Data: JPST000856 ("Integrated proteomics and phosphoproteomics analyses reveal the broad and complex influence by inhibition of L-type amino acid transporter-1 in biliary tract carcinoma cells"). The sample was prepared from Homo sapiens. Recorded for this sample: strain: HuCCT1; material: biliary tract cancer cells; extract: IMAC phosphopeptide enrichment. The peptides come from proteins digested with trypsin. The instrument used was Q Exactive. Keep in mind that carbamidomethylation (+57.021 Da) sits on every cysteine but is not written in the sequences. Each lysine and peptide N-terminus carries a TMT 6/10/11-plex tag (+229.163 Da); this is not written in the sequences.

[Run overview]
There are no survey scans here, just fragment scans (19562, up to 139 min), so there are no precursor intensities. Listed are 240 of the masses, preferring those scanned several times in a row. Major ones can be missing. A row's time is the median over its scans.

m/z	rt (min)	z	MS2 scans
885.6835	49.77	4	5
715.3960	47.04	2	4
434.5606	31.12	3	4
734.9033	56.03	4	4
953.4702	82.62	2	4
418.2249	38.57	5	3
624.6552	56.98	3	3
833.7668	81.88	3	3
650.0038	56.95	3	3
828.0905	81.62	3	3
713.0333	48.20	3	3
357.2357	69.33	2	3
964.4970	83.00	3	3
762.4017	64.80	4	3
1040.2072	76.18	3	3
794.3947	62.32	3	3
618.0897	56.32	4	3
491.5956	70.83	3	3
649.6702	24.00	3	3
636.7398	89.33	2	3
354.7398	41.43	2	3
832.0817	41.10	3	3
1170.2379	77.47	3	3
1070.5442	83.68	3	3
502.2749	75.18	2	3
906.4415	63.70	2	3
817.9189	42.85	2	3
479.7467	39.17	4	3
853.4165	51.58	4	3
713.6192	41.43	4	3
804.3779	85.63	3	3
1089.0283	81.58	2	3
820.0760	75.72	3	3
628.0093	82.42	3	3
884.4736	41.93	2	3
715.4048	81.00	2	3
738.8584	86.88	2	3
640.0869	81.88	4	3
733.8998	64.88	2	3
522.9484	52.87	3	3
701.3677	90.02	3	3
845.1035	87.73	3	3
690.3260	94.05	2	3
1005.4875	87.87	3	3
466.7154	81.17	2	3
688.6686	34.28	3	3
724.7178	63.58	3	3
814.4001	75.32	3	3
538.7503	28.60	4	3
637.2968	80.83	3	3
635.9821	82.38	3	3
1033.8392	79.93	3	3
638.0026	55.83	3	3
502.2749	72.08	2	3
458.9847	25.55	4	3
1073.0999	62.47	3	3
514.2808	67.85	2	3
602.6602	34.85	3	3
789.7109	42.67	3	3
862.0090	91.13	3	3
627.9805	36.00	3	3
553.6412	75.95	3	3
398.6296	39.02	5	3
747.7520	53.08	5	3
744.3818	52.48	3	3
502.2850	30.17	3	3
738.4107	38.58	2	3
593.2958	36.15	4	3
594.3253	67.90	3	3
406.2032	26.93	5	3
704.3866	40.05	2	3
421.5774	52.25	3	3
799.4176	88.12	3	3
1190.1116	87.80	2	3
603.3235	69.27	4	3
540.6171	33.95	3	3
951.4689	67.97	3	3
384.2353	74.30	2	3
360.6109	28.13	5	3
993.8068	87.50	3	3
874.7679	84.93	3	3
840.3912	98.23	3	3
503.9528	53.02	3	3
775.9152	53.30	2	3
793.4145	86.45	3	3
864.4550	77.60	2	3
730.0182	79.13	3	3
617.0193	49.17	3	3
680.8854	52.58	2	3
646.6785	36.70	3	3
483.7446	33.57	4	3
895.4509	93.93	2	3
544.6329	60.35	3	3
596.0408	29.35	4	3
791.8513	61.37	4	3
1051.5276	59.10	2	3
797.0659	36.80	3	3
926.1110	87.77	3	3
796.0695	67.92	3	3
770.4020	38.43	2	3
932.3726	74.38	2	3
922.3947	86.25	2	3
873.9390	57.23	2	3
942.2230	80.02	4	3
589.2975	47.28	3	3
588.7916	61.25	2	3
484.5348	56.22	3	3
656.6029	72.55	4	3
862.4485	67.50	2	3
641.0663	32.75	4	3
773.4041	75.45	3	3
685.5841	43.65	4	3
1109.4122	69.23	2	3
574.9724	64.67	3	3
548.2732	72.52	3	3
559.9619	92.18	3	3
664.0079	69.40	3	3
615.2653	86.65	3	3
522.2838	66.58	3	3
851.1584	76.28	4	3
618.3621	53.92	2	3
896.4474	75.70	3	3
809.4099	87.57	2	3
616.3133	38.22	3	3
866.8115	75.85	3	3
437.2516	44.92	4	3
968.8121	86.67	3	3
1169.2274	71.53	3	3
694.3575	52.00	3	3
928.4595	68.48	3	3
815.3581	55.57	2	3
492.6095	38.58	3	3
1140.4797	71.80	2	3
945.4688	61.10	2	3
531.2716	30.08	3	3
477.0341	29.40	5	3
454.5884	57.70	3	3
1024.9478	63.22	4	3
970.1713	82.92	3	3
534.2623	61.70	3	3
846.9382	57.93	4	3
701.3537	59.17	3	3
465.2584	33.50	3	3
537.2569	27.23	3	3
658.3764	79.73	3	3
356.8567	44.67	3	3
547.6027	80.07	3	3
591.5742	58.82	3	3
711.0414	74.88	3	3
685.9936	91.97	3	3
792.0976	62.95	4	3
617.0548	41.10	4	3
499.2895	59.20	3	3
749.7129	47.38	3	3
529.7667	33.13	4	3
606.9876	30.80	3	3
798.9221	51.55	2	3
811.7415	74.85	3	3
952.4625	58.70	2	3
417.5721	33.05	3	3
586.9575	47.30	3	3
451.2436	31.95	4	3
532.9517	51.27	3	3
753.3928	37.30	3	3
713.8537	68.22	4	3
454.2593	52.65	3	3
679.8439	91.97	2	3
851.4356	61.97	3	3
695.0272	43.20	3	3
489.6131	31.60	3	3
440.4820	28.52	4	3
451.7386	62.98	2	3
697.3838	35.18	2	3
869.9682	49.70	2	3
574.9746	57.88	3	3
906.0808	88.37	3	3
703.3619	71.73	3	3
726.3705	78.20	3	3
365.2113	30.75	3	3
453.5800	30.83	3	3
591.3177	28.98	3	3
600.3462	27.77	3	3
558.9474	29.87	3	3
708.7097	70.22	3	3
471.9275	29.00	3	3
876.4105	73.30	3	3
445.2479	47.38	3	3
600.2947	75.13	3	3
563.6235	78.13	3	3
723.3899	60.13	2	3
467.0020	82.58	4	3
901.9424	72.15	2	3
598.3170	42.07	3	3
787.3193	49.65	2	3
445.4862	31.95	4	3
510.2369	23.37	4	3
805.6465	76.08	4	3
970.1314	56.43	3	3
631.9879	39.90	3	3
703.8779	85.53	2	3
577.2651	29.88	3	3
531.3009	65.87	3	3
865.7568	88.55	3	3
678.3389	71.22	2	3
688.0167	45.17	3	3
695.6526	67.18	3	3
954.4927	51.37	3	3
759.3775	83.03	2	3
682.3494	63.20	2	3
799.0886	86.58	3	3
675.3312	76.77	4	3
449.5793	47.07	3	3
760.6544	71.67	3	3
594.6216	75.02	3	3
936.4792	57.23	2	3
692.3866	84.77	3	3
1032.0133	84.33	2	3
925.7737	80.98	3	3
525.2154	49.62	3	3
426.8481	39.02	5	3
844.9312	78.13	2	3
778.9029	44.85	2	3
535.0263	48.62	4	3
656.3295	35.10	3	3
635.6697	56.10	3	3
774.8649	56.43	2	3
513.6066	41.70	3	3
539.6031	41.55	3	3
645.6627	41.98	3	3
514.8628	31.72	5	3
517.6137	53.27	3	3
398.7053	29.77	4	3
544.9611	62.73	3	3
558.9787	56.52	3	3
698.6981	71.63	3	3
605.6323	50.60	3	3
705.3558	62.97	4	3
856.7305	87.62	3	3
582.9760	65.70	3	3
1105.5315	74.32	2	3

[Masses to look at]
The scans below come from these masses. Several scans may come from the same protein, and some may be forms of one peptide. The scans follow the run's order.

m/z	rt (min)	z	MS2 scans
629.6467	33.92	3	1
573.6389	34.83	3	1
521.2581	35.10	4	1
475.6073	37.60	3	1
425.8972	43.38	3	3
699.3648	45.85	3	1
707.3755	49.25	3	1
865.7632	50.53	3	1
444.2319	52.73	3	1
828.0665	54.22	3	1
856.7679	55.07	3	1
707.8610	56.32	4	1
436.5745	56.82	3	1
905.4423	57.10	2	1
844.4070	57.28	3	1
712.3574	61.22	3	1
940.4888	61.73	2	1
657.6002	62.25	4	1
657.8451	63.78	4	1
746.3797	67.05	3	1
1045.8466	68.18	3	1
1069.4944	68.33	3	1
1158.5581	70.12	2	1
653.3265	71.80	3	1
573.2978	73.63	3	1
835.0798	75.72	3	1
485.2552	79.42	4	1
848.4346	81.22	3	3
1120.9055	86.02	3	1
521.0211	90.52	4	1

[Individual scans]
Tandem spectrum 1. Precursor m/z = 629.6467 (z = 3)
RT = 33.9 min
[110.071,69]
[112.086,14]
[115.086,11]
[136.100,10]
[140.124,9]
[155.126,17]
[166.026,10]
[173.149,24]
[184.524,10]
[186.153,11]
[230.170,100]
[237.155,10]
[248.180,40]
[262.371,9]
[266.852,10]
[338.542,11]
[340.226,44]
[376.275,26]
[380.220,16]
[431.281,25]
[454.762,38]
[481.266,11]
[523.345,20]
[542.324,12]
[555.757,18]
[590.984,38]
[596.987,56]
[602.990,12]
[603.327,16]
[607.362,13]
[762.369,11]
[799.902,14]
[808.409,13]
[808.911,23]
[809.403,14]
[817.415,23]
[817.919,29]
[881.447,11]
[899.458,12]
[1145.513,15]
Fragment matches: 376.275 = y1, 523.345 = y2, 340.226 = y3++, 454.762 = y5++, 237.155 = b2++, 542.324 = b3-H3PO4, 881.447 = b6-H3PO4, 555.757 = b8-H3PO4++, 596.987 = prec-H3PO4+++, 110.071 = immonium H, 112.086 = immonium R-NH3, 230.170 = intact tag
Best match: SRS[+79.9663]HSDNDRFK
Confidence: 65%
Also possible: S[+79.9663]RSHSDNDRFK - 20%; SRSHS[+79.9663]DNDRFK - 15%
From: Serine/arginine-rich splicing factor 10 (SRSF10, O75494)

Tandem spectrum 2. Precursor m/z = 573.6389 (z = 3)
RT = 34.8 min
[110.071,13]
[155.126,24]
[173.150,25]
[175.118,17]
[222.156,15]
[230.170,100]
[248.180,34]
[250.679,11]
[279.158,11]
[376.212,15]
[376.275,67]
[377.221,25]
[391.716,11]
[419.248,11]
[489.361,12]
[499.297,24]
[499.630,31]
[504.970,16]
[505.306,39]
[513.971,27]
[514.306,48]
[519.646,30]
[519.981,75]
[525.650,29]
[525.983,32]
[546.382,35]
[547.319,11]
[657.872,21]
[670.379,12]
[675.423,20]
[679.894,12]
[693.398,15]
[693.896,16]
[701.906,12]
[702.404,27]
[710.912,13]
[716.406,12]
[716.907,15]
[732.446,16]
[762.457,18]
Fragment matches: 376.275 = y1, 489.361 = y2, 546.382 = y3, 675.423 = y4, 230.170 = intact tag
Best match: RRTSM[+15.9949]S[+79.9663]EGIK
Confidence: 40%
Also possible: RRTS[+79.9663]M[+15.9949]SEGIK - 25%; RRT[+79.9663]SM[+15.9949]SEGIK - 25%
From: Serine/threonine-protein kinase 35 (STK35, Q8TDR2)

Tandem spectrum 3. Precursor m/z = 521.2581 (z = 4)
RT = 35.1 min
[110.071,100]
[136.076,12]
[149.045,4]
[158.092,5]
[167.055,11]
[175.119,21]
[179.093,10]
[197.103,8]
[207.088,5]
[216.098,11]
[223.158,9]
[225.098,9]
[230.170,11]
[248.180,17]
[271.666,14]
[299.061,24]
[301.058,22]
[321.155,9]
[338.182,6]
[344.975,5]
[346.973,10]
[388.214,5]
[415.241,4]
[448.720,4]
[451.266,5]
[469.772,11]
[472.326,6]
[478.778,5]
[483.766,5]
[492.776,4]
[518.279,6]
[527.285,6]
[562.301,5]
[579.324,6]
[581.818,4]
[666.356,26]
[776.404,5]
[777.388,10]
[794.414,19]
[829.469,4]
Fragment matches: 175.119 = y1, 338.182 = y2, 451.266 = y3, 579.324 = y4, 666.356 = y5, 794.414 = y6, 158.092 = y1-NH3, 321.155 = y2-NH3, 562.301 = y4-NH3, 776.404 = y6-H2O, 777.388 = y6-NH3, 271.666 = b3-H3PO4++, 829.469 = b6-H3PO4, 415.241 = b6-H3PO4++, 483.766 = b7-H3PO4++, 527.285 = b8-H3PO4++, 197.103 = int. SH-CO, 207.088 = int. SH-H2O, 216.098 = int. QS, 225.098 = int. SH, 110.071 = immonium H, 136.076 = immonium Y, 230.170 = intact tag
Best match: RSS[+79.9663]LSSHSHQSQIYR
Confidence: 55%
Also possible: RS[+79.9663]SLSSHSHQSQIYR - 30%; RSSLSS[+79.9663]HSHQSQIYR - 5%
From: Protein transport protein Sec16A (SEC16A, O15027)

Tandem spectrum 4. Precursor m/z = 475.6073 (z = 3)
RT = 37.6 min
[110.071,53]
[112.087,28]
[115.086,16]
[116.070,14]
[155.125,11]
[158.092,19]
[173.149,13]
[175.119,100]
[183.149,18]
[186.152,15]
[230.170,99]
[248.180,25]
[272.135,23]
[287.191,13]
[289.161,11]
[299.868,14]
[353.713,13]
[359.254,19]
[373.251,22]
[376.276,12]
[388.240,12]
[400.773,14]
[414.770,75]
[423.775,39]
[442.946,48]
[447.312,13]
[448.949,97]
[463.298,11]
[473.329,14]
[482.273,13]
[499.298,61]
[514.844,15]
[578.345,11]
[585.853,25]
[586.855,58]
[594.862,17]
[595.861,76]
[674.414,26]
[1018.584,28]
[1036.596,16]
Fragment matches: 175.119 = y1, 289.161 = y2, 499.298 = y4, 287.191 = b1, 388.240 = b2, 373.251 = b3++, 158.092 = y1-NH3, 272.135 = y2-NH3, 482.273 = y4-NH3, 414.770 = b4-H3PO4++, 463.298 = b5-H3PO4++, 442.946 = prec-H3PO4+++, 112.087 = immonium R-NH3, 230.170 = intact tag
Best match: GTKT[+79.9663]PINR
Confidence: 99%
From: Metastasis-associated protein MTA2 (MTA2, O94776)

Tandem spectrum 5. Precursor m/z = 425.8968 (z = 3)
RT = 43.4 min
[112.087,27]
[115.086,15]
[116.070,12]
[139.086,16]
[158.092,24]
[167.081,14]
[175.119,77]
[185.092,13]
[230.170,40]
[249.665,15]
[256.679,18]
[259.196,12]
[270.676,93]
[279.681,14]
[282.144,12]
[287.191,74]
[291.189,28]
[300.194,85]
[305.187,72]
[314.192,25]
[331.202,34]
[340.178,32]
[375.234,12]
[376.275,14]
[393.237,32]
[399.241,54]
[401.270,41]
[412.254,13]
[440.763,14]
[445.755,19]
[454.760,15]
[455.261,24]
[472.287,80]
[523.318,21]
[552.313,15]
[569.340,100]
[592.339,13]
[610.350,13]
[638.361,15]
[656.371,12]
Fragment matches: 175.119 = y1, 375.234 = y3, 472.287 = y4, 569.340 = y5, 287.191 = b1, 270.676 = b3++, 158.092 = y1-NH3, 455.261 = y4-NH3, 552.313 = y5-NH3, 638.361 = y6-H3PO4, 523.318 = b3-NH3, 305.187 = b4-H3PO4++, 445.755 = b7-H3PO4++, 259.196 = a1, 393.237 = prec-H3PO4+++, 167.081 = int. PS-H2O, 185.092 = int. PS, 282.144 = int. PPS, 112.087 = immonium R-NH3, 230.170 = intact tag
Best match: GPRS[+79.9663]PPSLR
Confidence: 99%
From: Microtubule-associated protein 1S (MAP1S, Q66K74)

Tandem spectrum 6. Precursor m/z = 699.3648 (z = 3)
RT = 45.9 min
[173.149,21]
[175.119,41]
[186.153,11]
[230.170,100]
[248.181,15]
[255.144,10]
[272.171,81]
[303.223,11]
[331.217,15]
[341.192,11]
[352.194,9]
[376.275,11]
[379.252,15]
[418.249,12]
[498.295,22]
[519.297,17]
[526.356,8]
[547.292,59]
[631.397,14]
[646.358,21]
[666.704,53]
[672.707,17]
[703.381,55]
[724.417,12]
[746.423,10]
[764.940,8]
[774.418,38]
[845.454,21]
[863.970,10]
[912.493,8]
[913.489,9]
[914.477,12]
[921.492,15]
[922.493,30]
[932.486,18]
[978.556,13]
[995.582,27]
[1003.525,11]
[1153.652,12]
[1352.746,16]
Fragment matches: 175.119 = y1, 331.217 = y2, 995.582 = y8, 498.295 = y8++, 1352.746 = y11, 724.417 = y6-H2O, 978.556 = y8-NH3, 1003.525 = b7-H3PO4, 912.493 = b14-H3PO4++, 666.704 = prec-H3PO4+++
Best match: SYS[+79.9663]PRNSRPTGRPRR
Confidence: 15%
Also possible: S[+79.9663]YSPRNSRPTGRPRR - 10%; SYSPRNS[+79.9663]RPTGRPRR - 10%; SY[+79.9663]SPRNSRPTGRPRR - 5%
From: Serine/arginine-rich splicing factor 10 (SRSF10, O75494), if the peptide is right

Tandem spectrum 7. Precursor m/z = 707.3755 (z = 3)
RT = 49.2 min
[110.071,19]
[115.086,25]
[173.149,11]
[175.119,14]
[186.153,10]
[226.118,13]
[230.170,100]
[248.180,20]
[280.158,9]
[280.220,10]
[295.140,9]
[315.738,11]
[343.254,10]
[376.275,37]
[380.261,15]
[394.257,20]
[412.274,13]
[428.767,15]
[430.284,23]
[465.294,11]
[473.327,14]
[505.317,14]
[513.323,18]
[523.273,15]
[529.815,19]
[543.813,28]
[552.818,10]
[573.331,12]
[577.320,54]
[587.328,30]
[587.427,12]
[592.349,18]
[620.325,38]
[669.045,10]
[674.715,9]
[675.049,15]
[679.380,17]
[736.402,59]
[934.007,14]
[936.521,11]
Fragment matches: 376.275 = y1, 505.317 = y2, 592.349 = y3, 679.380 = y4, 736.402 = y5, 936.521 = y7, 587.427 = b1, 394.257 = b3++, 428.767 = b4-H3PO4++, 543.813 = b6-H3PO4++, 587.328 = b7-H3PO4++, 674.715 = prec-H3PO4+++, 230.170 = intact tag, 675.049 = prec-H3PO4+++ 13C
Best match: KAES[+79.9663]TESIGSSEK
Confidence: 95%
From: Regulator of nonsense transcripts 3B (UPF3B, Q9BZI7)

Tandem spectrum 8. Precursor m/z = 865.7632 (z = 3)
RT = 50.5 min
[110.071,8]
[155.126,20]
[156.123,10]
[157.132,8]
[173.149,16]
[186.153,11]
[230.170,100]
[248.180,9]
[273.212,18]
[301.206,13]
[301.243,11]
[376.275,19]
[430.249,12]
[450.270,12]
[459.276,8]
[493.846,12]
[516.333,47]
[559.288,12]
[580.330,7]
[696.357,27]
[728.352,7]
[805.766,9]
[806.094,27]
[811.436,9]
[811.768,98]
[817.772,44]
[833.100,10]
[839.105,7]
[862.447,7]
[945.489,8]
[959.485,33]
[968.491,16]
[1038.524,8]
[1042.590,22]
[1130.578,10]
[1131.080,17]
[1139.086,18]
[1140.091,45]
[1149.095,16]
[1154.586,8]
Fragment matches: 376.275 = y1, 580.330 = y3, 728.352 = y11++, 301.206 = b1, 430.249 = b2, 559.288 = b3, 516.333 = y3-CH4SO, 862.447 = y7-CH4SO, 696.357 = y11-CH4SO++, 1042.590 = b6-H3PO4, 959.485 = b14-H3PO4++, 273.212 = a1, 833.100 = prec-H3PO4+++, 230.170 = intact tag
Best match: AEEGKS[+79.9663]PFRESSGDGM[+15.9949]K
Confidence: 85%
From: Zinc finger protein 609 (ZNF609, O15014)

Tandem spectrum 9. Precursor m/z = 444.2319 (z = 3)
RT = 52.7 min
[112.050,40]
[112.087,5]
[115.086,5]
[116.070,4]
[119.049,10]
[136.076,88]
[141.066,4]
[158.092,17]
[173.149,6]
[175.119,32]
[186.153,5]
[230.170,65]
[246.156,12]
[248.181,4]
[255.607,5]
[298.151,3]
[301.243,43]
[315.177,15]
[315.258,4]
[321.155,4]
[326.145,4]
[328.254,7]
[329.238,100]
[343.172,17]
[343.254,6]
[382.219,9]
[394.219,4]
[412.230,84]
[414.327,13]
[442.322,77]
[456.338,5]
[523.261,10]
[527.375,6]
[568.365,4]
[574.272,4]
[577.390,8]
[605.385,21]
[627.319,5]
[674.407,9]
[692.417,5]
Fragment matches: 175.119 = y1, 246.156 = y2, 255.607 = y4++, 329.238 = b1, 442.322 = b2, 605.385 = b3, 692.417 = b4, 158.092 = y1-NH3, 315.177 = y3-H3PO4, 412.230 = y4-H3PO4, 627.319 = y6-H3PO4, 674.407 = b4-H2O, 301.243 = a1, 414.327 = a2, 577.390 = a3, 112.087 = immonium R-NH3, 136.076 = immonium Y, 230.170 = intact tag
Best match: VIYSQPS[+79.9663]AR with an M+1 precursor
Confidence: 75%
From: Junctional adhesion molecule A (F11R, Q9Y624), if the peptide is right

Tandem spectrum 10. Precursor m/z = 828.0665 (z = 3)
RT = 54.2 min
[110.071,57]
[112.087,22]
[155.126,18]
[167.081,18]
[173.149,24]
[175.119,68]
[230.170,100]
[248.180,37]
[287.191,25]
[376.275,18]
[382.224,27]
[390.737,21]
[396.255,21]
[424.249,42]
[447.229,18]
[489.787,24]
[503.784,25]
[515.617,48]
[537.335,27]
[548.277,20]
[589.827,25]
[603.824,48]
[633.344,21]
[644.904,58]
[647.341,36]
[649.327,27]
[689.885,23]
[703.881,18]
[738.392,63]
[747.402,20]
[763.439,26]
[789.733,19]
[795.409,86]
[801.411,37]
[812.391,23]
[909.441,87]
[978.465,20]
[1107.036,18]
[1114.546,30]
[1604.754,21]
Fragment matches: 175.119 = y1, 447.229 = y4, 548.277 = y5, 649.327 = y6, 812.391 = y7, 909.441 = y8, 287.191 = b1, 424.249 = b2, 537.335 = b3, 390.737 = b5++, 503.784 = b7++, 603.824 = b9++, 978.465 = y9-H2O, 1604.754 = y15-H3PO4, 763.439 = b5-NH3, 382.224 = b5-NH3++, 738.392 = b12-H3PO4++, 396.255 = a2, 795.409 = prec-H3PO4+++, 110.071 = immonium H, 112.087 = immonium R-NH3, 230.170 = intact tag
Best match: GHLSRPEAQ[+0.9840]S[+79.9663]LSPYTTSANR
Confidence: 85%
Also possible: GHLSRPEAQSLS[+79.9663]PYTTSANR with an M+1 precursor - 5%
From: Metastasis-associated protein MTA2 (MTA2, O94776)

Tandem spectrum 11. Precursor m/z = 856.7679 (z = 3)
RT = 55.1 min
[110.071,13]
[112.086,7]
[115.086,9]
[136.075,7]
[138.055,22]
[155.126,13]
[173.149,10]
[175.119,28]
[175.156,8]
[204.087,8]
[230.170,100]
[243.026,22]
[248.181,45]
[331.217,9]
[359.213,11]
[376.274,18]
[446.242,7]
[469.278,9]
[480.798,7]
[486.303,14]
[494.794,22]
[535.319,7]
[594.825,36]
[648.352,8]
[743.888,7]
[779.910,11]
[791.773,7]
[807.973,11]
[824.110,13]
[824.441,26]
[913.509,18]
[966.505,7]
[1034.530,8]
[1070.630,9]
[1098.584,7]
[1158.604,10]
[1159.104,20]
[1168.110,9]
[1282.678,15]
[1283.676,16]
Fragment matches: 175.119 = y1, 486.303 = y4, 913.509 = y8, 1098.584 = y11, 1282.678 = y13, 359.213 = b1, 446.242 = b2, 494.794 = b5++, 469.278 = y4-NH3, 594.825 = b7-H3PO4++, 743.888 = b11-H3PO4++, 331.217 = a1, 824.110 = prec-H3PO4+++, 112.086 = immonium R-NH3, 230.170 = intact tag, 824.441 = prec-H3PO4+++ 13C, 1283.676 = y13 13C
Best match: ESANKMS[+79.9663]PSGGAPQTTPTLR
Confidence: 90%
From: Uncharacterized protein KIAA1671 (KIAA1671, Q9BY89)

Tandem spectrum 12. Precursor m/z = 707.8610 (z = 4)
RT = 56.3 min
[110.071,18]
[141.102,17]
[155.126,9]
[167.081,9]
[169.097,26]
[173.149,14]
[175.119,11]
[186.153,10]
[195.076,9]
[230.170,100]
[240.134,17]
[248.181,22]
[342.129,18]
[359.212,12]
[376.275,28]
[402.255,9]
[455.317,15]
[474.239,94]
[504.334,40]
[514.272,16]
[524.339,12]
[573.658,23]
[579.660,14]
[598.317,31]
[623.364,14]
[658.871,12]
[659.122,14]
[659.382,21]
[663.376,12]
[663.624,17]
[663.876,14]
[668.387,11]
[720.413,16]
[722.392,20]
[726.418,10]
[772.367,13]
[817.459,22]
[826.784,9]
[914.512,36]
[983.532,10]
Fragment matches: 376.275 = y1, 504.334 = y2, 720.413 = y4, 817.459 = y5, 914.512 = y6, 359.212 = b1, 474.239 = b2, 772.367 = b6, 514.272 = b8++, 983.532 = y7-H3PO4, 598.317 = b10-H3PO4++, 230.170 = intact tag
Best match: EDPGSGVRVS[+79.9663]PKS[+79.9663]PPTDQK
Confidence: 98%
From: Uncharacterized protein KIAA1671 (KIAA1671, Q9BY89)

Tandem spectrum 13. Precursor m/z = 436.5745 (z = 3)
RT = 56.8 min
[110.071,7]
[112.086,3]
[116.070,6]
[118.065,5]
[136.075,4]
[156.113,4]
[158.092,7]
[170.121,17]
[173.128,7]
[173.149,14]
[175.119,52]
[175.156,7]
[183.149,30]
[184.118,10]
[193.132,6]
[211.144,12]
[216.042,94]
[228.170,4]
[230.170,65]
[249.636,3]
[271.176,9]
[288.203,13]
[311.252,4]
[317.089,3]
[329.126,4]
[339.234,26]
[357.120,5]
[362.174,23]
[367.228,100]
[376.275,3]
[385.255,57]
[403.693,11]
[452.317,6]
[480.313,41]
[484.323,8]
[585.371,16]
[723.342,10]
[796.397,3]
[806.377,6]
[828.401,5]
Fragment matches: 175.119 = y1, 288.203 = y2, 385.255 = y3, 193.132 = y3++, 484.323 = y4, 585.371 = y5, 828.401 = y6, 367.228 = b1, 184.118 = b1++, 480.313 = b2, 723.342 = b3, 362.174 = b3++, 158.092 = y1-NH3, 271.176 = y2-NH3, 806.377 = b4-H2O, 403.693 = b4-H2O++, 339.234 = a1, 452.317 = a2, 183.149 = int. PI-CO, 211.144 = int. PI, 329.126 = int. LY[+79.9663]-CO, 357.120 = int. LY[+79.9663], 110.071 = immonium H, 112.086 = immonium R-NH3, 136.075 = immonium Y, 216.042 = immonium Y(ph), 230.170 = intact tag
Best match: HLY[+79.9663]TVPIR
Confidence: 99%
From: Caveolin-1 (CAV1, Q03135)

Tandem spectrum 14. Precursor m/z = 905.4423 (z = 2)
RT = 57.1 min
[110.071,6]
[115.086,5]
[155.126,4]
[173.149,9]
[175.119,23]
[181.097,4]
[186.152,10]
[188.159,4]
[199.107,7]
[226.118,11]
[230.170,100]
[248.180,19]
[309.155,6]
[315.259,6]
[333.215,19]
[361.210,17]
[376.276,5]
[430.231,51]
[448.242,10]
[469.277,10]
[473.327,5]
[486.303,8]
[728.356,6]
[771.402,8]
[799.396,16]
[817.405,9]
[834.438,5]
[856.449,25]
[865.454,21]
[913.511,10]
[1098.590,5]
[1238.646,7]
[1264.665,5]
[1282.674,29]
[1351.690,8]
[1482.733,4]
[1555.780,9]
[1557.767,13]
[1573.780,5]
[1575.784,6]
Compared with scan 11, the neutral mass is about 758.41 Da lighter. The peaks in common include that scan's y1, y4, y8, y11 and y13.
Fragment matches: 175.119 = y1, 486.303 = y4, 913.511 = y8, 1098.590 = y11, 1282.674 = y13, 361.210 = b1, 469.277 = y4-NH3, 1264.665 = y13-H2O, 1351.690 = y14-H3PO4, 430.231 = b2-H3PO4, 728.356 = b6-H3PO4, 799.396 = b7-H3PO4, 333.215 = a1, 856.449 = prec-H3PO4++, 181.097 = int. TP-H2O, 199.107 = int. TP, 226.118 = int. PQ, 230.170 = intact tag
Best match: MS[+79.9663]PSGGAPQTTPTLR
Confidence: 95%
From: Uncharacterized protein KIAA1671 (KIAA1671, Q9BY89)

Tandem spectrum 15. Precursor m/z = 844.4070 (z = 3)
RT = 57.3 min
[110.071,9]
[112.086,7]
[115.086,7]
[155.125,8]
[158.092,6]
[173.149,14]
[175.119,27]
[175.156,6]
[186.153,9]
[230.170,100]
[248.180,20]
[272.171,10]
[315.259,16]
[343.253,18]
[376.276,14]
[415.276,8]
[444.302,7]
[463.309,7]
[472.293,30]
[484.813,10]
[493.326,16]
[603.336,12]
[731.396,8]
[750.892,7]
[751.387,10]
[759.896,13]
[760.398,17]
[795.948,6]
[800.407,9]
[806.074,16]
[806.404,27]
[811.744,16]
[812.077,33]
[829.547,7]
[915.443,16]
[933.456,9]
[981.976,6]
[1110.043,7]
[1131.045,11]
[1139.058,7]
Fragment matches: 175.119 = y1, 829.547 = y5, 415.276 = y5++, 493.326 = y6++, 759.896 = y10++, 343.253 = b1, 472.293 = b2, 603.336 = b3, 731.396 = b4, 158.092 = y1-NH3, 484.813 = y6-NH3++, 750.892 = y10-H2O++, 751.387 = y10-NH3++, 915.443 = b6-H3PO4, 315.259 = a1, 444.302 = a2, 811.744 = prec-H3PO4+++, 112.086 = immonium R-NH3, 230.170 = intact tag, 760.398 = y10++ 13C, 812.077 = prec-H3PO4+++ 13C
Best match: LEMQS[+79.9663]DEECDRKPLSR
Confidence: 55%
Also possible: LEMQSDEECDRKPLS[+79.9663]R - 40%
From: Zinc finger protein Helios (IKZF2, Q9UKS7)

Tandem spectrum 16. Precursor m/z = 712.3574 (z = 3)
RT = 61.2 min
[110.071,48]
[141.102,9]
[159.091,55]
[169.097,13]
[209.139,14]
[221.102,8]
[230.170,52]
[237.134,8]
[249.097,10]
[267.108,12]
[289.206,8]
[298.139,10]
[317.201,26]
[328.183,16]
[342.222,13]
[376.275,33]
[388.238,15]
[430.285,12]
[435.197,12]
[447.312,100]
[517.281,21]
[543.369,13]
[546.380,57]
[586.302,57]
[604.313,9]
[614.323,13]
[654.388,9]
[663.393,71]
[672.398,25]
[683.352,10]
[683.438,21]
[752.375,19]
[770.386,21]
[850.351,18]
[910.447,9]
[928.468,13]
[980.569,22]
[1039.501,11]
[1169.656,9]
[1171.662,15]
Fragment matches: 376.275 = y1, 447.312 = y2, 546.380 = y3, 683.438 = y4, 342.222 = y4++, 980.569 = y7, 317.201 = b1, 388.238 = b2, 517.281 = b3, 430.285 = y2-NH3, 586.302 = b4-H3PO4, 683.352 = b5-H3PO4, 770.386 = b6-H3PO4, 850.351 = b6-H2O, 289.206 = a1, 141.102 = int. PA-CO, 169.097 = int. PA, 209.139 = int. HV-CO, 237.134 = int. HV, 249.097 = int. EH-H2O, 267.108 = int. EH, 298.139 = int. PAE, 435.197 = int. PAEH, 110.071 = immonium H, 159.091 = immonium W, 230.170 = intact tag
Best match: SAES[+79.9663]PSWTPAEHVAK
Confidence: 55%
Also possible: SAESPSWT[+79.9663]PAEHVAK - 20%; SAESPS[+79.9663]WTPAEHVAK - 20%
From: Origin recognition complex subunit 1 (ORC1, Q13415)

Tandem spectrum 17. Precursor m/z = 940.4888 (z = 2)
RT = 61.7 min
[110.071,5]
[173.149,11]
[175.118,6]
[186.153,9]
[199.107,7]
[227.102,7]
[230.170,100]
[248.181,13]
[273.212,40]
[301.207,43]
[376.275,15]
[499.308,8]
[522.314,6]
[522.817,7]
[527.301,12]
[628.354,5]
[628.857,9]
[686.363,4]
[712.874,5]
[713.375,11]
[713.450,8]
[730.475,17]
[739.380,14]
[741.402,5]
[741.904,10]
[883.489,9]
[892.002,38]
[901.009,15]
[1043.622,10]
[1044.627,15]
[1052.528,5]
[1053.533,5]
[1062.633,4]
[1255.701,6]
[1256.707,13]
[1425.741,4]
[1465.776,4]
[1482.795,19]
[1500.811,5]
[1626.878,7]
Fragment matches: 376.275 = y1, 730.475 = y4, 301.207 = b1, 527.301 = b3, 739.380 = b5, 713.450 = y4-NH3, 1043.622 = y7-H3PO4, 522.314 = y7-H3PO4++, 1255.701 = y9-H3PO4, 628.354 = y9-H3PO4++, 741.402 = y11-H3PO4++, 1052.528 = b8-H3PO4, 273.212 = a1, 499.308 = a3, 230.170 = intact tag, 522.817 = y7-H3PO4++ 13C, 1053.533 = b8-H3PO4 13C
Best match: APEPDLMS[+79.9663]PTRK
Confidence: 90%
From: Dedicator of cytokinesis protein 5 (DOCK5, Q9H7D0)

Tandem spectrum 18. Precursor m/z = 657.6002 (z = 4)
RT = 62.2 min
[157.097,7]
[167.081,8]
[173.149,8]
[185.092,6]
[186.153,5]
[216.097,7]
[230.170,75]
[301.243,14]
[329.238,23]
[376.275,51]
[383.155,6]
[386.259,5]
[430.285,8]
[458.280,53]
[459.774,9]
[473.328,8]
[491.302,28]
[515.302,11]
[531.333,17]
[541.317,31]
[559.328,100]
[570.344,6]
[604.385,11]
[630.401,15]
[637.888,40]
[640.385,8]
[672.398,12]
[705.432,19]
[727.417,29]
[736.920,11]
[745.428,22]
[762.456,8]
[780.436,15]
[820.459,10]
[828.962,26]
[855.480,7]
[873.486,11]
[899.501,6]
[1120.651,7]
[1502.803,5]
Fragment matches: 376.275 = y1, 491.302 = y2, 604.385 = y3, 705.432 = y4, 820.459 = y5, 637.888 = y7++, 329.238 = b1, 458.280 = b2, 559.328 = b3, 745.428 = b5, 873.486 = b6, 672.398 = y8-H3PO4++, 736.920 = y9-H3PO4++, 780.436 = y10-H3PO4++, 828.962 = y11-H3PO4++, 541.317 = b3-H2O, 640.385 = b4-H2O, 727.417 = b5-H2O, 855.480 = b6-H2O, 301.243 = a1, 430.285 = a2, 531.333 = a3, 157.097 = int. PS-CO, 167.081 = int. PS-H2O, 185.092 = int. PS, 216.097 = int. SQ, 570.344 = int. PKD, 899.501 = int. PKDTID, 230.170 = intact tag
Best match: VETVSQPSES[+79.9663]PKDTIDK
Confidence: 99%
From: Protein SCAF11 (SCAF11, Q99590)

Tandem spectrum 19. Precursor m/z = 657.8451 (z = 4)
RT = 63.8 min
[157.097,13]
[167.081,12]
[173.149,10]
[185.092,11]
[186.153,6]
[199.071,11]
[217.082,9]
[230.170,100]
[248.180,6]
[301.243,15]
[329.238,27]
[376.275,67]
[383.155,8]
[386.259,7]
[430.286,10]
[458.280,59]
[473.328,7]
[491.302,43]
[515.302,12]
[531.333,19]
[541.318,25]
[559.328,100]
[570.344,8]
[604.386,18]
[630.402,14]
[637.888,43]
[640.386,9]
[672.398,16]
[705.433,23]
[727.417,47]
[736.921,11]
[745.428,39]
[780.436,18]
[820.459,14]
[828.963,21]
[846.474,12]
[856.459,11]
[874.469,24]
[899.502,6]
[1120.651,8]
Fragment matches: 376.275 = y1, 491.302 = y2, 604.386 = y3, 705.433 = y4, 820.459 = y5, 637.888 = y7++, 329.238 = b1, 458.280 = b2, 559.328 = b3, 745.428 = b5, 672.398 = y8-H3PO4++, 736.921 = y9-H3PO4++, 780.436 = y10-H3PO4++, 828.963 = y11-H3PO4++, 541.318 = b3-H2O, 640.386 = b4-H2O, 727.417 = b5-H2O, 856.459 = b6-NH3, 301.243 = a1, 430.286 = a2, 531.333 = a3, 157.097 = int. PS-CO, 167.081 = int. PS-H2O, 185.092 = int. PS, 199.071 = int. SE-H2O, 217.082 = int. SE, 570.344 = int. PKD, 899.502 = int. PKDTID, 230.170 = intact tag
Best match: VETVSQPSES[+79.9663]PKDTIDK with an M+1 precursor
Confidence: 98%
From: Protein SCAF11 (SCAF11, Q99590)

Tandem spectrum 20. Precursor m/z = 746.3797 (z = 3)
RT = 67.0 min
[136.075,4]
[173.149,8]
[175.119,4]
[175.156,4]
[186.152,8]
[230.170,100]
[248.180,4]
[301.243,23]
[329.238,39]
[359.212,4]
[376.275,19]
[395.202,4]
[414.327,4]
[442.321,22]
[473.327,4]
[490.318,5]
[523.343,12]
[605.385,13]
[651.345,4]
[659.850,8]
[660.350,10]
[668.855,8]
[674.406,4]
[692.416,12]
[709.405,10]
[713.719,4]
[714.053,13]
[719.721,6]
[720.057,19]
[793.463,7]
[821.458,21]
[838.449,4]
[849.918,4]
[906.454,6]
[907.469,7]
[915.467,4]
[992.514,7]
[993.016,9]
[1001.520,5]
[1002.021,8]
Fragment matches: 376.275 = y1, 523.343 = y2, 709.405 = y4, 838.449 = y5, 329.238 = b1, 442.321 = b2, 605.385 = b3, 692.416 = b4, 907.469 = y6-H3PO4, 659.850 = y10-H3PO4++, 674.406 = b4-H2O, 301.243 = a1, 414.327 = a2, 136.075 = immonium Y, 230.170 = intact tag, 660.350 = y10-H3PO4++ 13C
Best match: VIYSQPSARS[+79.9663]EGEFK with an M+1 precursor
Confidence: 80%
Also possible: VIYSQPS[+79.9663]ARSEGEFK with an M+1 precursor - 15%
From: Junctional adhesion molecule A (F11R, Q9Y624)

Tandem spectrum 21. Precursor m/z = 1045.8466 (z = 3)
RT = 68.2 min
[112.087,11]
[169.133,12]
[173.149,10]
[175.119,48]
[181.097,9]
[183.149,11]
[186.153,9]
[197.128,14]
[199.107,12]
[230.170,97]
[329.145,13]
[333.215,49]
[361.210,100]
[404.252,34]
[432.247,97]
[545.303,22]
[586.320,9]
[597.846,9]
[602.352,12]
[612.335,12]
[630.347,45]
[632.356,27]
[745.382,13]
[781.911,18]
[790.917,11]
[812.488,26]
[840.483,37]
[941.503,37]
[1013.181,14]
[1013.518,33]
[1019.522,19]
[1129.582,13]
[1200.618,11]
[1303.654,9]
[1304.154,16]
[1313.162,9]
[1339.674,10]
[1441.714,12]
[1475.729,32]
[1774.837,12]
Fragment matches: 175.119 = y1, 545.303 = y4, 745.382 = y6, 941.503 = y8, 1129.582 = y10, 1200.618 = y11, 1475.729 = y14, 1774.837 = y17, 361.210 = b1, 432.247 = b2, 630.347 = b4, 840.483 = b6, 597.846 = b9++, 1303.654 = y25-H3PO4++, 612.335 = b4-H2O, 632.356 = b10-H3PO4++, 1441.714 = b11-NH3, 781.911 = b13-H3PO4++, 333.215 = a1, 404.252 = a2, 602.352 = a4, 812.488 = a6, 1013.181 = prec-H3PO4+++, 169.133 = int. PV-CO, 181.097 = int. PT-H2O, 197.128 = int. PV, 199.107 = int. PT, 329.145 = int. AEQ, 112.087 = immonium R-NH3, 230.170 = intact tag, 1013.518 = prec-H3PO4+++ 13C, 1304.154 = y25-H3PO4++ 13C
Best match: MAPTPIPTRS[+79.9663]PSDSSTASTPVAEQIER
Confidence: 98%
From: Drebrin (DBN1, Q16643)

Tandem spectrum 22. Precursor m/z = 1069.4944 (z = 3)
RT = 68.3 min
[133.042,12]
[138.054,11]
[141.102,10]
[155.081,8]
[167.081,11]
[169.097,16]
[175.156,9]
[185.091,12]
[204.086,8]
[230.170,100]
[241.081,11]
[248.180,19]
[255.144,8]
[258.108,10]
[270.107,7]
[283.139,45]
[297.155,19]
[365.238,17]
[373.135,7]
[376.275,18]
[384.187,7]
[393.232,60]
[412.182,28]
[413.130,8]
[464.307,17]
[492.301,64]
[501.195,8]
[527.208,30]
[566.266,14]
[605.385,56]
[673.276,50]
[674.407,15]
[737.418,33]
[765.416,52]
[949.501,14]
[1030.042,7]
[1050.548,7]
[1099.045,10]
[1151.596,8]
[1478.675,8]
Fragment matches: 673.276 = y7, 393.232 = b1, 492.301 = b2, 605.385 = b3, 765.416 = b4, 949.501 = b6, 1050.548 = b7, 1151.596 = b8, 373.135 = y4-H2O, 501.195 = y5-H2O, 1099.045 = b19-H3PO4++, 365.238 = a1, 464.307 = a2, 737.418 = a4, 141.102 = int. PA-CO, 155.081 = int. PG, 167.081 = int. PS-H2O, 169.097 = int. PA, 185.091 = int. PS, 258.108 = int. QE, 283.139 = int. PGQ, 297.155 = int. PAQ, 384.187 = int. SPAQ, 412.182 = int. QPAD, 527.208 = int. PGQED, 133.042 = immonium C(cam), 230.170 = intact tag
Best match: YVLCPSTTPSPAQPADRGS[+79.9663]PAAPGQEDGA
Confidence: 45%
Also possible: YVLCPSTTPS[+79.9663]PAQPADRGSPAAPGQEDGA - 35%; YVLCPSTT[+79.9663]PSPAQPADRGSPAAPGQEDGA - 5%
From: Tyrosine-protein kinase receptor UFO (AXL, P30530)

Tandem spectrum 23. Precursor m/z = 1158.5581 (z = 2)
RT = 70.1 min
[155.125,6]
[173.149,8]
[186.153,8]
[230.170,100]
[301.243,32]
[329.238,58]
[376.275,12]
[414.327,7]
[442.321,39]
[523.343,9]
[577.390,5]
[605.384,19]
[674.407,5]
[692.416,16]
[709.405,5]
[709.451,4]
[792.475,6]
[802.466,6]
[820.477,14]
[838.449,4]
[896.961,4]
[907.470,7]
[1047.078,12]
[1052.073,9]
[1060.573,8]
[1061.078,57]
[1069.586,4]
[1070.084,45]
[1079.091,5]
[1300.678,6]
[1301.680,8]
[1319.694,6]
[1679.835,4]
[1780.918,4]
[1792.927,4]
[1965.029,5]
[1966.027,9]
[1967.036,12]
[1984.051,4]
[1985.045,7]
Fragment matches: 376.275 = y1, 523.343 = y2, 709.405 = y4, 838.449 = y5, 329.238 = b1, 442.321 = b2, 605.384 = b3, 692.416 = b4, 820.477 = b5, 907.470 = y6-H3PO4, 674.407 = b4-H2O, 802.466 = b5-H2O, 301.243 = a1, 414.327 = a2, 577.390 = a3, 792.475 = a5, 230.170 = intact tag
Best match: VIYSQPS[+79.9663]ARS[+79.9663]EGEFK
Confidence: 99%
From: Junctional adhesion molecule A (F11R, Q9Y624)

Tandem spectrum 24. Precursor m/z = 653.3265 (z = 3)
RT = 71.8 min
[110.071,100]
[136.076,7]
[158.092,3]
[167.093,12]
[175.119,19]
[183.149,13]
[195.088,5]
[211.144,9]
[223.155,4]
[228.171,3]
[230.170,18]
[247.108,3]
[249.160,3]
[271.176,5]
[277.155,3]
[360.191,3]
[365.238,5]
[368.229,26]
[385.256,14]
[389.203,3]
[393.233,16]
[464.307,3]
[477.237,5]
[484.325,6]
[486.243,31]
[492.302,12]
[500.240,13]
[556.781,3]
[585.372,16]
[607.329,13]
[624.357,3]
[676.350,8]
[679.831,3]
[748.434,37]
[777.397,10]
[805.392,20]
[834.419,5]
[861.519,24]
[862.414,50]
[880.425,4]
Compared with scan 13, this peptide measures about 650.26 Da heavier. Shared peaks include scan 13's y1, y3, y4 and y5.
Fragment matches: 175.119 = y1, 385.256 = y3, 484.325 = y4, 585.372 = y5, 748.434 = y6, 861.519 = y7, 393.233 = b1, 492.302 = b2, 607.329 = b3, 158.092 = y1-NH3, 271.176 = y2-NH3, 368.229 = y3-NH3, 676.350 = b4-H3PO4, 805.392 = b5-H3PO4, 862.414 = b6-H3PO4, 500.240 = b7-H3PO4++, 556.781 = b8-H3PO4++, 365.238 = a1, 464.307 = a2, 167.093 = int. GH-CO, 183.149 = int. PI-CO, 195.088 = int. GH, 211.144 = int. PI, 249.160 = int. LY-CO, 277.155 = int. LY, 110.071 = immonium H, 136.076 = immonium Y, 230.170 = intact tag
Best match: YVDS[+79.9663]EGHLYTVPIR
Confidence: 99%
From: Caveolin-1 (CAV1, Q03135)

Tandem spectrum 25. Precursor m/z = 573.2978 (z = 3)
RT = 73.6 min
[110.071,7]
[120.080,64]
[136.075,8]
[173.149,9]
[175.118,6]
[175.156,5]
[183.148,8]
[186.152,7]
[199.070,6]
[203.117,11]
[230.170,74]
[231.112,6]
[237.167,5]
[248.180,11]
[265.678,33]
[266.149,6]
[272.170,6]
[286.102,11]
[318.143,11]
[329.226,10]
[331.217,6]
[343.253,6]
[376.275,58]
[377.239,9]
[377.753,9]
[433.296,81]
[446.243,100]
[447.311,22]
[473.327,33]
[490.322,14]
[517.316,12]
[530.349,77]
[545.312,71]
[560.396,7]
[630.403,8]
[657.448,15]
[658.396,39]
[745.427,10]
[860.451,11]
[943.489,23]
Fragment matches: 376.275 = y1, 433.296 = y2, 530.349 = y3, 265.678 = y3++, 331.217 = b1, 446.243 = b2, 545.312 = b3, 658.396 = b4, 745.427 = b5, 860.451 = b6, 943.489 = b7-H3PO4, 517.316 = a3, 630.403 = a4, 120.080 = immonium F, 230.170 = intact tag
Best match: TDVISDT[+79.9663]FPGK
Confidence: 99%
From: Uncharacterized protein KIAA1671 (KIAA1671, Q9BY89)

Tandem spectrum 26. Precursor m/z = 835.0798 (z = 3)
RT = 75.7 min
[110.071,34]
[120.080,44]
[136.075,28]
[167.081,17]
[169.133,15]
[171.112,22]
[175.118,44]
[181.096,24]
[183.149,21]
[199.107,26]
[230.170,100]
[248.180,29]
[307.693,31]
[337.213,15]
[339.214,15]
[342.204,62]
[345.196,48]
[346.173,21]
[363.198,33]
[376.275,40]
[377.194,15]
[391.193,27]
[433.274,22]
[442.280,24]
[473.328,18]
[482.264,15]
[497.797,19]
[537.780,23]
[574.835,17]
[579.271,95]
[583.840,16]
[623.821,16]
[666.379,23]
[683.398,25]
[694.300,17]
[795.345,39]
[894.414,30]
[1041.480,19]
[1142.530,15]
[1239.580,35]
Fragment matches: 175.118 = y1, 363.198 = y3, 579.271 = y5, 694.300 = y6, 795.345 = y7, 894.414 = y8, 1041.480 = y9, 1142.530 = y10, 1239.580 = y11, 345.196 = b1, 307.693 = b3++, 391.193 = b4++, 346.173 = y3-NH3, 683.398 = b4-H3PO4, 342.204 = b4-H3PO4++, 497.797 = b7-H3PO4++, 537.780 = b7-H2O++, 583.840 = b9-H3PO4++, 623.821 = b9-H2O++, 171.112 = int. TP-CO, 181.096 = int. TP-H2O, 199.107 = int. TP, 120.080 = immonium F, 230.170 = intact tag
Best match: DLRS[+79.9663]PLTATPTFVTDSESTR
Confidence: 99%
From: Nuclear receptor subfamily 2 group C member 1 (NR2C1, P13056)

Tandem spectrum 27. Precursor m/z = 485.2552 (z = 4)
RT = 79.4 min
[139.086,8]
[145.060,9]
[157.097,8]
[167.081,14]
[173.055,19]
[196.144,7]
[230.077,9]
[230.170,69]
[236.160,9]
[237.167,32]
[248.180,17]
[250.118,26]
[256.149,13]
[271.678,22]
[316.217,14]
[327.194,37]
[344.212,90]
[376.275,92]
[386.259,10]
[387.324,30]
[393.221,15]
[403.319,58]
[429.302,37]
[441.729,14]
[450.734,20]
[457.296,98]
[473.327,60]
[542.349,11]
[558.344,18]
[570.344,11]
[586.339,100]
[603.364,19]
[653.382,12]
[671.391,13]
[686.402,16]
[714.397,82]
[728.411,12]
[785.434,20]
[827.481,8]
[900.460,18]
Fragment matches: 376.275 = y1, 473.327 = y2, 237.167 = y2++, 344.212 = b1, 457.296 = b2, 586.339 = b3, 714.397 = b4, 827.481 = b5, 542.349 = y3-H3PO4, 271.678 = y3-H3PO4++, 671.391 = y4-H3PO4, 728.411 = y5-H3PO4, 785.434 = y6-H3PO4, 393.221 = y6-H3PO4++, 900.460 = y7-H3PO4, 450.734 = y7-H3PO4++, 316.217 = a1, 429.302 = a2, 558.344 = a3, 686.402 = a4, 145.060 = int. N[+0.9840]G-CO, 173.055 = int. N[+0.9840]G, 230.077 = int. N[+0.9840]GG, 230.170 = intact tag
Best match: NLEQILN[+0.9840]GGES[+79.9663]PK
Confidence: 90%
From: Isoform Alpha of Striatin-3 (STRN3, Q13033-2) (or a close relative)

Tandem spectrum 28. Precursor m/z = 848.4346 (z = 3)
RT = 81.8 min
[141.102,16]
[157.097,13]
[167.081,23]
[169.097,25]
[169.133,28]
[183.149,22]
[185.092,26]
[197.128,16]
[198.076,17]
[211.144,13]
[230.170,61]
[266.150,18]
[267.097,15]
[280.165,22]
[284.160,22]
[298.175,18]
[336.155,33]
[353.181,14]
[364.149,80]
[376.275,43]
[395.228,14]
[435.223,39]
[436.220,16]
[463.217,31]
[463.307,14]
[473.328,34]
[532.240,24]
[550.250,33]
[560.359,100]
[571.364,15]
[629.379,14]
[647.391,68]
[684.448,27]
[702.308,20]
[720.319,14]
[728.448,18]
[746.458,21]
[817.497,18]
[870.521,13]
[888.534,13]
Fragment matches: 376.275 = y1, 473.328 = y2, 560.359 = y3, 571.364 = b3, 684.448 = b4, 230.170 = intact tag
Best match: IEVLPVDTGAGGY[+79.9663]SGNSGSPK
Confidence: 30%
Also possible: IEVLPVDT[+79.9663]GAGGYSGNSGSPK - 20%; IEVLPVDTGAGGYSGNS[+79.9663]GSPK - 20%; IEVLPVDTGAGGYS[+79.9663]GNSGSPK - 15%
From: USP6 N-terminal-like protein (USP6NL, Q92738)

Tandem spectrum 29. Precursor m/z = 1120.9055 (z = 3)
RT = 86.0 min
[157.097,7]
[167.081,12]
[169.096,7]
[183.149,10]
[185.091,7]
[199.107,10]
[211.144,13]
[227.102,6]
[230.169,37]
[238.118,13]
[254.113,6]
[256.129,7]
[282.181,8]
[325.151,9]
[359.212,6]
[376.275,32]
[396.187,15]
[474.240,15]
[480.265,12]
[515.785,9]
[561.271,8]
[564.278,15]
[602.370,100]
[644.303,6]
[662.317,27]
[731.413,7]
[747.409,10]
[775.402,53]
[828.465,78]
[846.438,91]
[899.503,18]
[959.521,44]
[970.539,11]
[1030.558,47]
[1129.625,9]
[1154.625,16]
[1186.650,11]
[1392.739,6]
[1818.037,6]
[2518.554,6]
Fragment matches: 376.275 = y1, 602.370 = y3, 731.413 = y4, 828.465 = y5, 899.503 = y6, 970.539 = y7, 1154.625 = y9, 359.212 = b1, 474.240 = b2, 561.271 = b3, 662.317 = b4, 775.402 = b5, 846.438 = b6, 959.521 = b7, 1030.558 = b8, 1129.625 = b9, 1186.650 = b10, 644.303 = b4-H2O, 747.409 = a5, 157.097 = int. VG, 167.081 = int. SP-H2O, 169.096 = int. PA, 183.149 = int. PL-CO, 185.091 = int. SP, 199.107 = int. TP, 211.144 = int. PL, 227.102 = int. PE, 238.118 = int. PAS-H2O, 256.129 = int. PAS, 282.181 = int. PLA, 230.169 = intact tag
Best match: EDSTLALAVGSES[+79.9663]PLATPASPSAAPEPEK
Confidence: 35%
Also possible: EDSTLALAVGSESPLATPAS[+79.9663]PSAAPEPEK - 30%; EDSTLALAVGSESPLAT[+79.9663]PASPSAAPEPEK - 20%; EDSTLALAVGS[+79.9663]ESPLATPASPSAAPEPEK - 15%
From: Uncharacterized protein KIAA1671 (KIAA1671, Q9BY89)

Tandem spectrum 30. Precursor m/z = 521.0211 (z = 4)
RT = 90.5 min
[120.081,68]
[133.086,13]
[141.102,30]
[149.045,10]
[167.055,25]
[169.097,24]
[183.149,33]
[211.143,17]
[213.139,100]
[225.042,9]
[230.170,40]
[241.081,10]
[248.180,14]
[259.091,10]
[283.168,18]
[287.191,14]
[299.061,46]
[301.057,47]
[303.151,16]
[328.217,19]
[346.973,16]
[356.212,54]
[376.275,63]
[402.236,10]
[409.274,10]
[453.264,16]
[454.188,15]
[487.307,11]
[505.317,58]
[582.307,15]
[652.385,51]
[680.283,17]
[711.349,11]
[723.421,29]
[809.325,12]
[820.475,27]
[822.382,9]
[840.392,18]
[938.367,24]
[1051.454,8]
Fragment matches: 376.275 = y1, 505.317 = y2, 652.385 = y3, 723.421 = y4, 820.475 = y5, 287.191 = b1, 454.188 = b2, 680.283 = b4, 809.325 = b5, 938.367 = b6, 1051.454 = b7, 487.307 = y2-H2O, 356.212 = b2-H3PO4, 453.264 = b3-H3PO4, 582.307 = b4-H3PO4, 711.349 = b5-H3PO4, 840.392 = b6-H3PO4, 141.102 = int. PA-CO, 169.097 = int. PA, 183.149 = int. LP-CO, 211.143 = int. LP, 241.081 = int. EE-H2O, 259.091 = int. EE, 120.081 = immonium F, 230.170 = intact tag
Best match: GS[+79.9663]PEEELPLPAFEK
Confidence: 99%
From: Tight junction-associated protein 1 (TJAP1, Q5JTD0)

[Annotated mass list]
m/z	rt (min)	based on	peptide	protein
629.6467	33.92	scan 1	SRS[+79.9663]HSDNDRFK (site uncertain)	SRSF10
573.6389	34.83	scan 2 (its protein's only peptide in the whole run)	RRTSM[+15.9949]S[+79.9663]EGIK (site uncertain)	STK35 (rests on one peptide)
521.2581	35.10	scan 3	RSS[+79.9663]LSSHSHQSQIYR (site uncertain)	SEC16A
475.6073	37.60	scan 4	GTKT[+79.9663]PINR	MTA2
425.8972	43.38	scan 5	GPRS[+79.9663]PPSLR	MAP1S
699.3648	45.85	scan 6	SYS[+79.9663]PRNSRPTGRPRR (only a guess)	SRSF10, if the peptide is right
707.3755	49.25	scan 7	KAES[+79.9663]TESIGSSEK	UPF3B
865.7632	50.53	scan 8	AEEGKS[+79.9663]PFRESSGDGM[+15.9949]K	ZNF609
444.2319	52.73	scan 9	VIYSQPS[+79.9663]AR with an M+1 precursor (uncertain)	F11R, if the peptide is right
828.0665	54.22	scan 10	GHLSRPEAQ[+0.9840]S[+79.9663]LSPYTTSANR (modification uncertain)	MTA2
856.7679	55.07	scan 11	ESANKMS[+79.9663]PSGGAPQTTPTLR	KIAA1671
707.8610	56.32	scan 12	EDPGSGVRVS[+79.9663]PKS[+79.9663]PPTDQK	KIAA1671
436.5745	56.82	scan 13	HLY[+79.9663]TVPIR	CAV1
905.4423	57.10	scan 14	MS[+79.9663]PSGGAPQTTPTLR	KIAA1671
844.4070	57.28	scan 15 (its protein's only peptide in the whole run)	LEMQS[+79.9663]DEECDRKPLSR (site uncertain)	IKZF2 (rests on one peptide)
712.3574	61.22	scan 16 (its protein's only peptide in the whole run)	SAES[+79.9663]PSWTPAEHVAK (site uncertain)	ORC1 (rests on one peptide)
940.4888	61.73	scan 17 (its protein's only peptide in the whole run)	APEPDLMS[+79.9663]PTRK	DOCK5 (rests on one peptide)
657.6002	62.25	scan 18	VETVSQPSES[+79.9663]PKDTIDK	SCAF11
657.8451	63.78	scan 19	VETVSQPSES[+79.9663]PKDTIDK with an M+1 precursor	SCAF11
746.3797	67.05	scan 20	VIYSQPSARS[+79.9663]EGEFK with an M+1 precursor (site uncertain)	F11R
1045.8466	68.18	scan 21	MAPTPIPTRS[+79.9663]PSDSSTASTPVAEQIER	DBN1
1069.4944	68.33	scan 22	YVLCPSTTPSPAQPADRGS[+79.9663]PAAPGQEDGA (site uncertain)	AXL
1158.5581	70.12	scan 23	VIYSQPS[+79.9663]ARS[+79.9663]EGEFK	F11R
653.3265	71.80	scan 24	YVDS[+79.9663]EGHLYTVPIR	CAV1
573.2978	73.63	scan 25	TDVISDT[+79.9663]FPGK	KIAA1671
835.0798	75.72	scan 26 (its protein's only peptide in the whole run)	DLRS[+79.9663]PLTATPTFVTDSESTR	NR2C1 (rests on one peptide)
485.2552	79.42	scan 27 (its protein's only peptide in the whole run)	NLEQILN[+0.9840]GGES[+79.9663]PK	STRN3 (or a close relative) (rests on one peptide)
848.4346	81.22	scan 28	IEVLPVDTGAGGY[+79.9663]SGNSGSPK (site uncertain)	USP6NL
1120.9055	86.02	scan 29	EDSTLALAVGSES[+79.9663]PLATPASPSAAPEPEK (site uncertain)	KIAA1671
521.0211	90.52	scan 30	GS[+79.9663]PEEELPLPAFEK	TJAP1

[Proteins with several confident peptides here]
- Scans 4 and 10: 2 peptides of Metastasis-associated protein MTA2 (MTA2, O94776). These scans cover residues 424-443 and 537-544 of its 668 residues.
- Scans 11, 12, 14, 25 and 29: 5 peptides of Uncharacterized protein KIAA1671 (KIAA1671, Q9BY89). These scans cover residues 446-474, 1148-1167, 1179-1189 and 1354-1372 of its 1806 residues.
- Scans 13 and 24: 2 peptides of Caveolin-1 (CAV1, Q03135). These scans cover residues 6-19 of its 178 residues.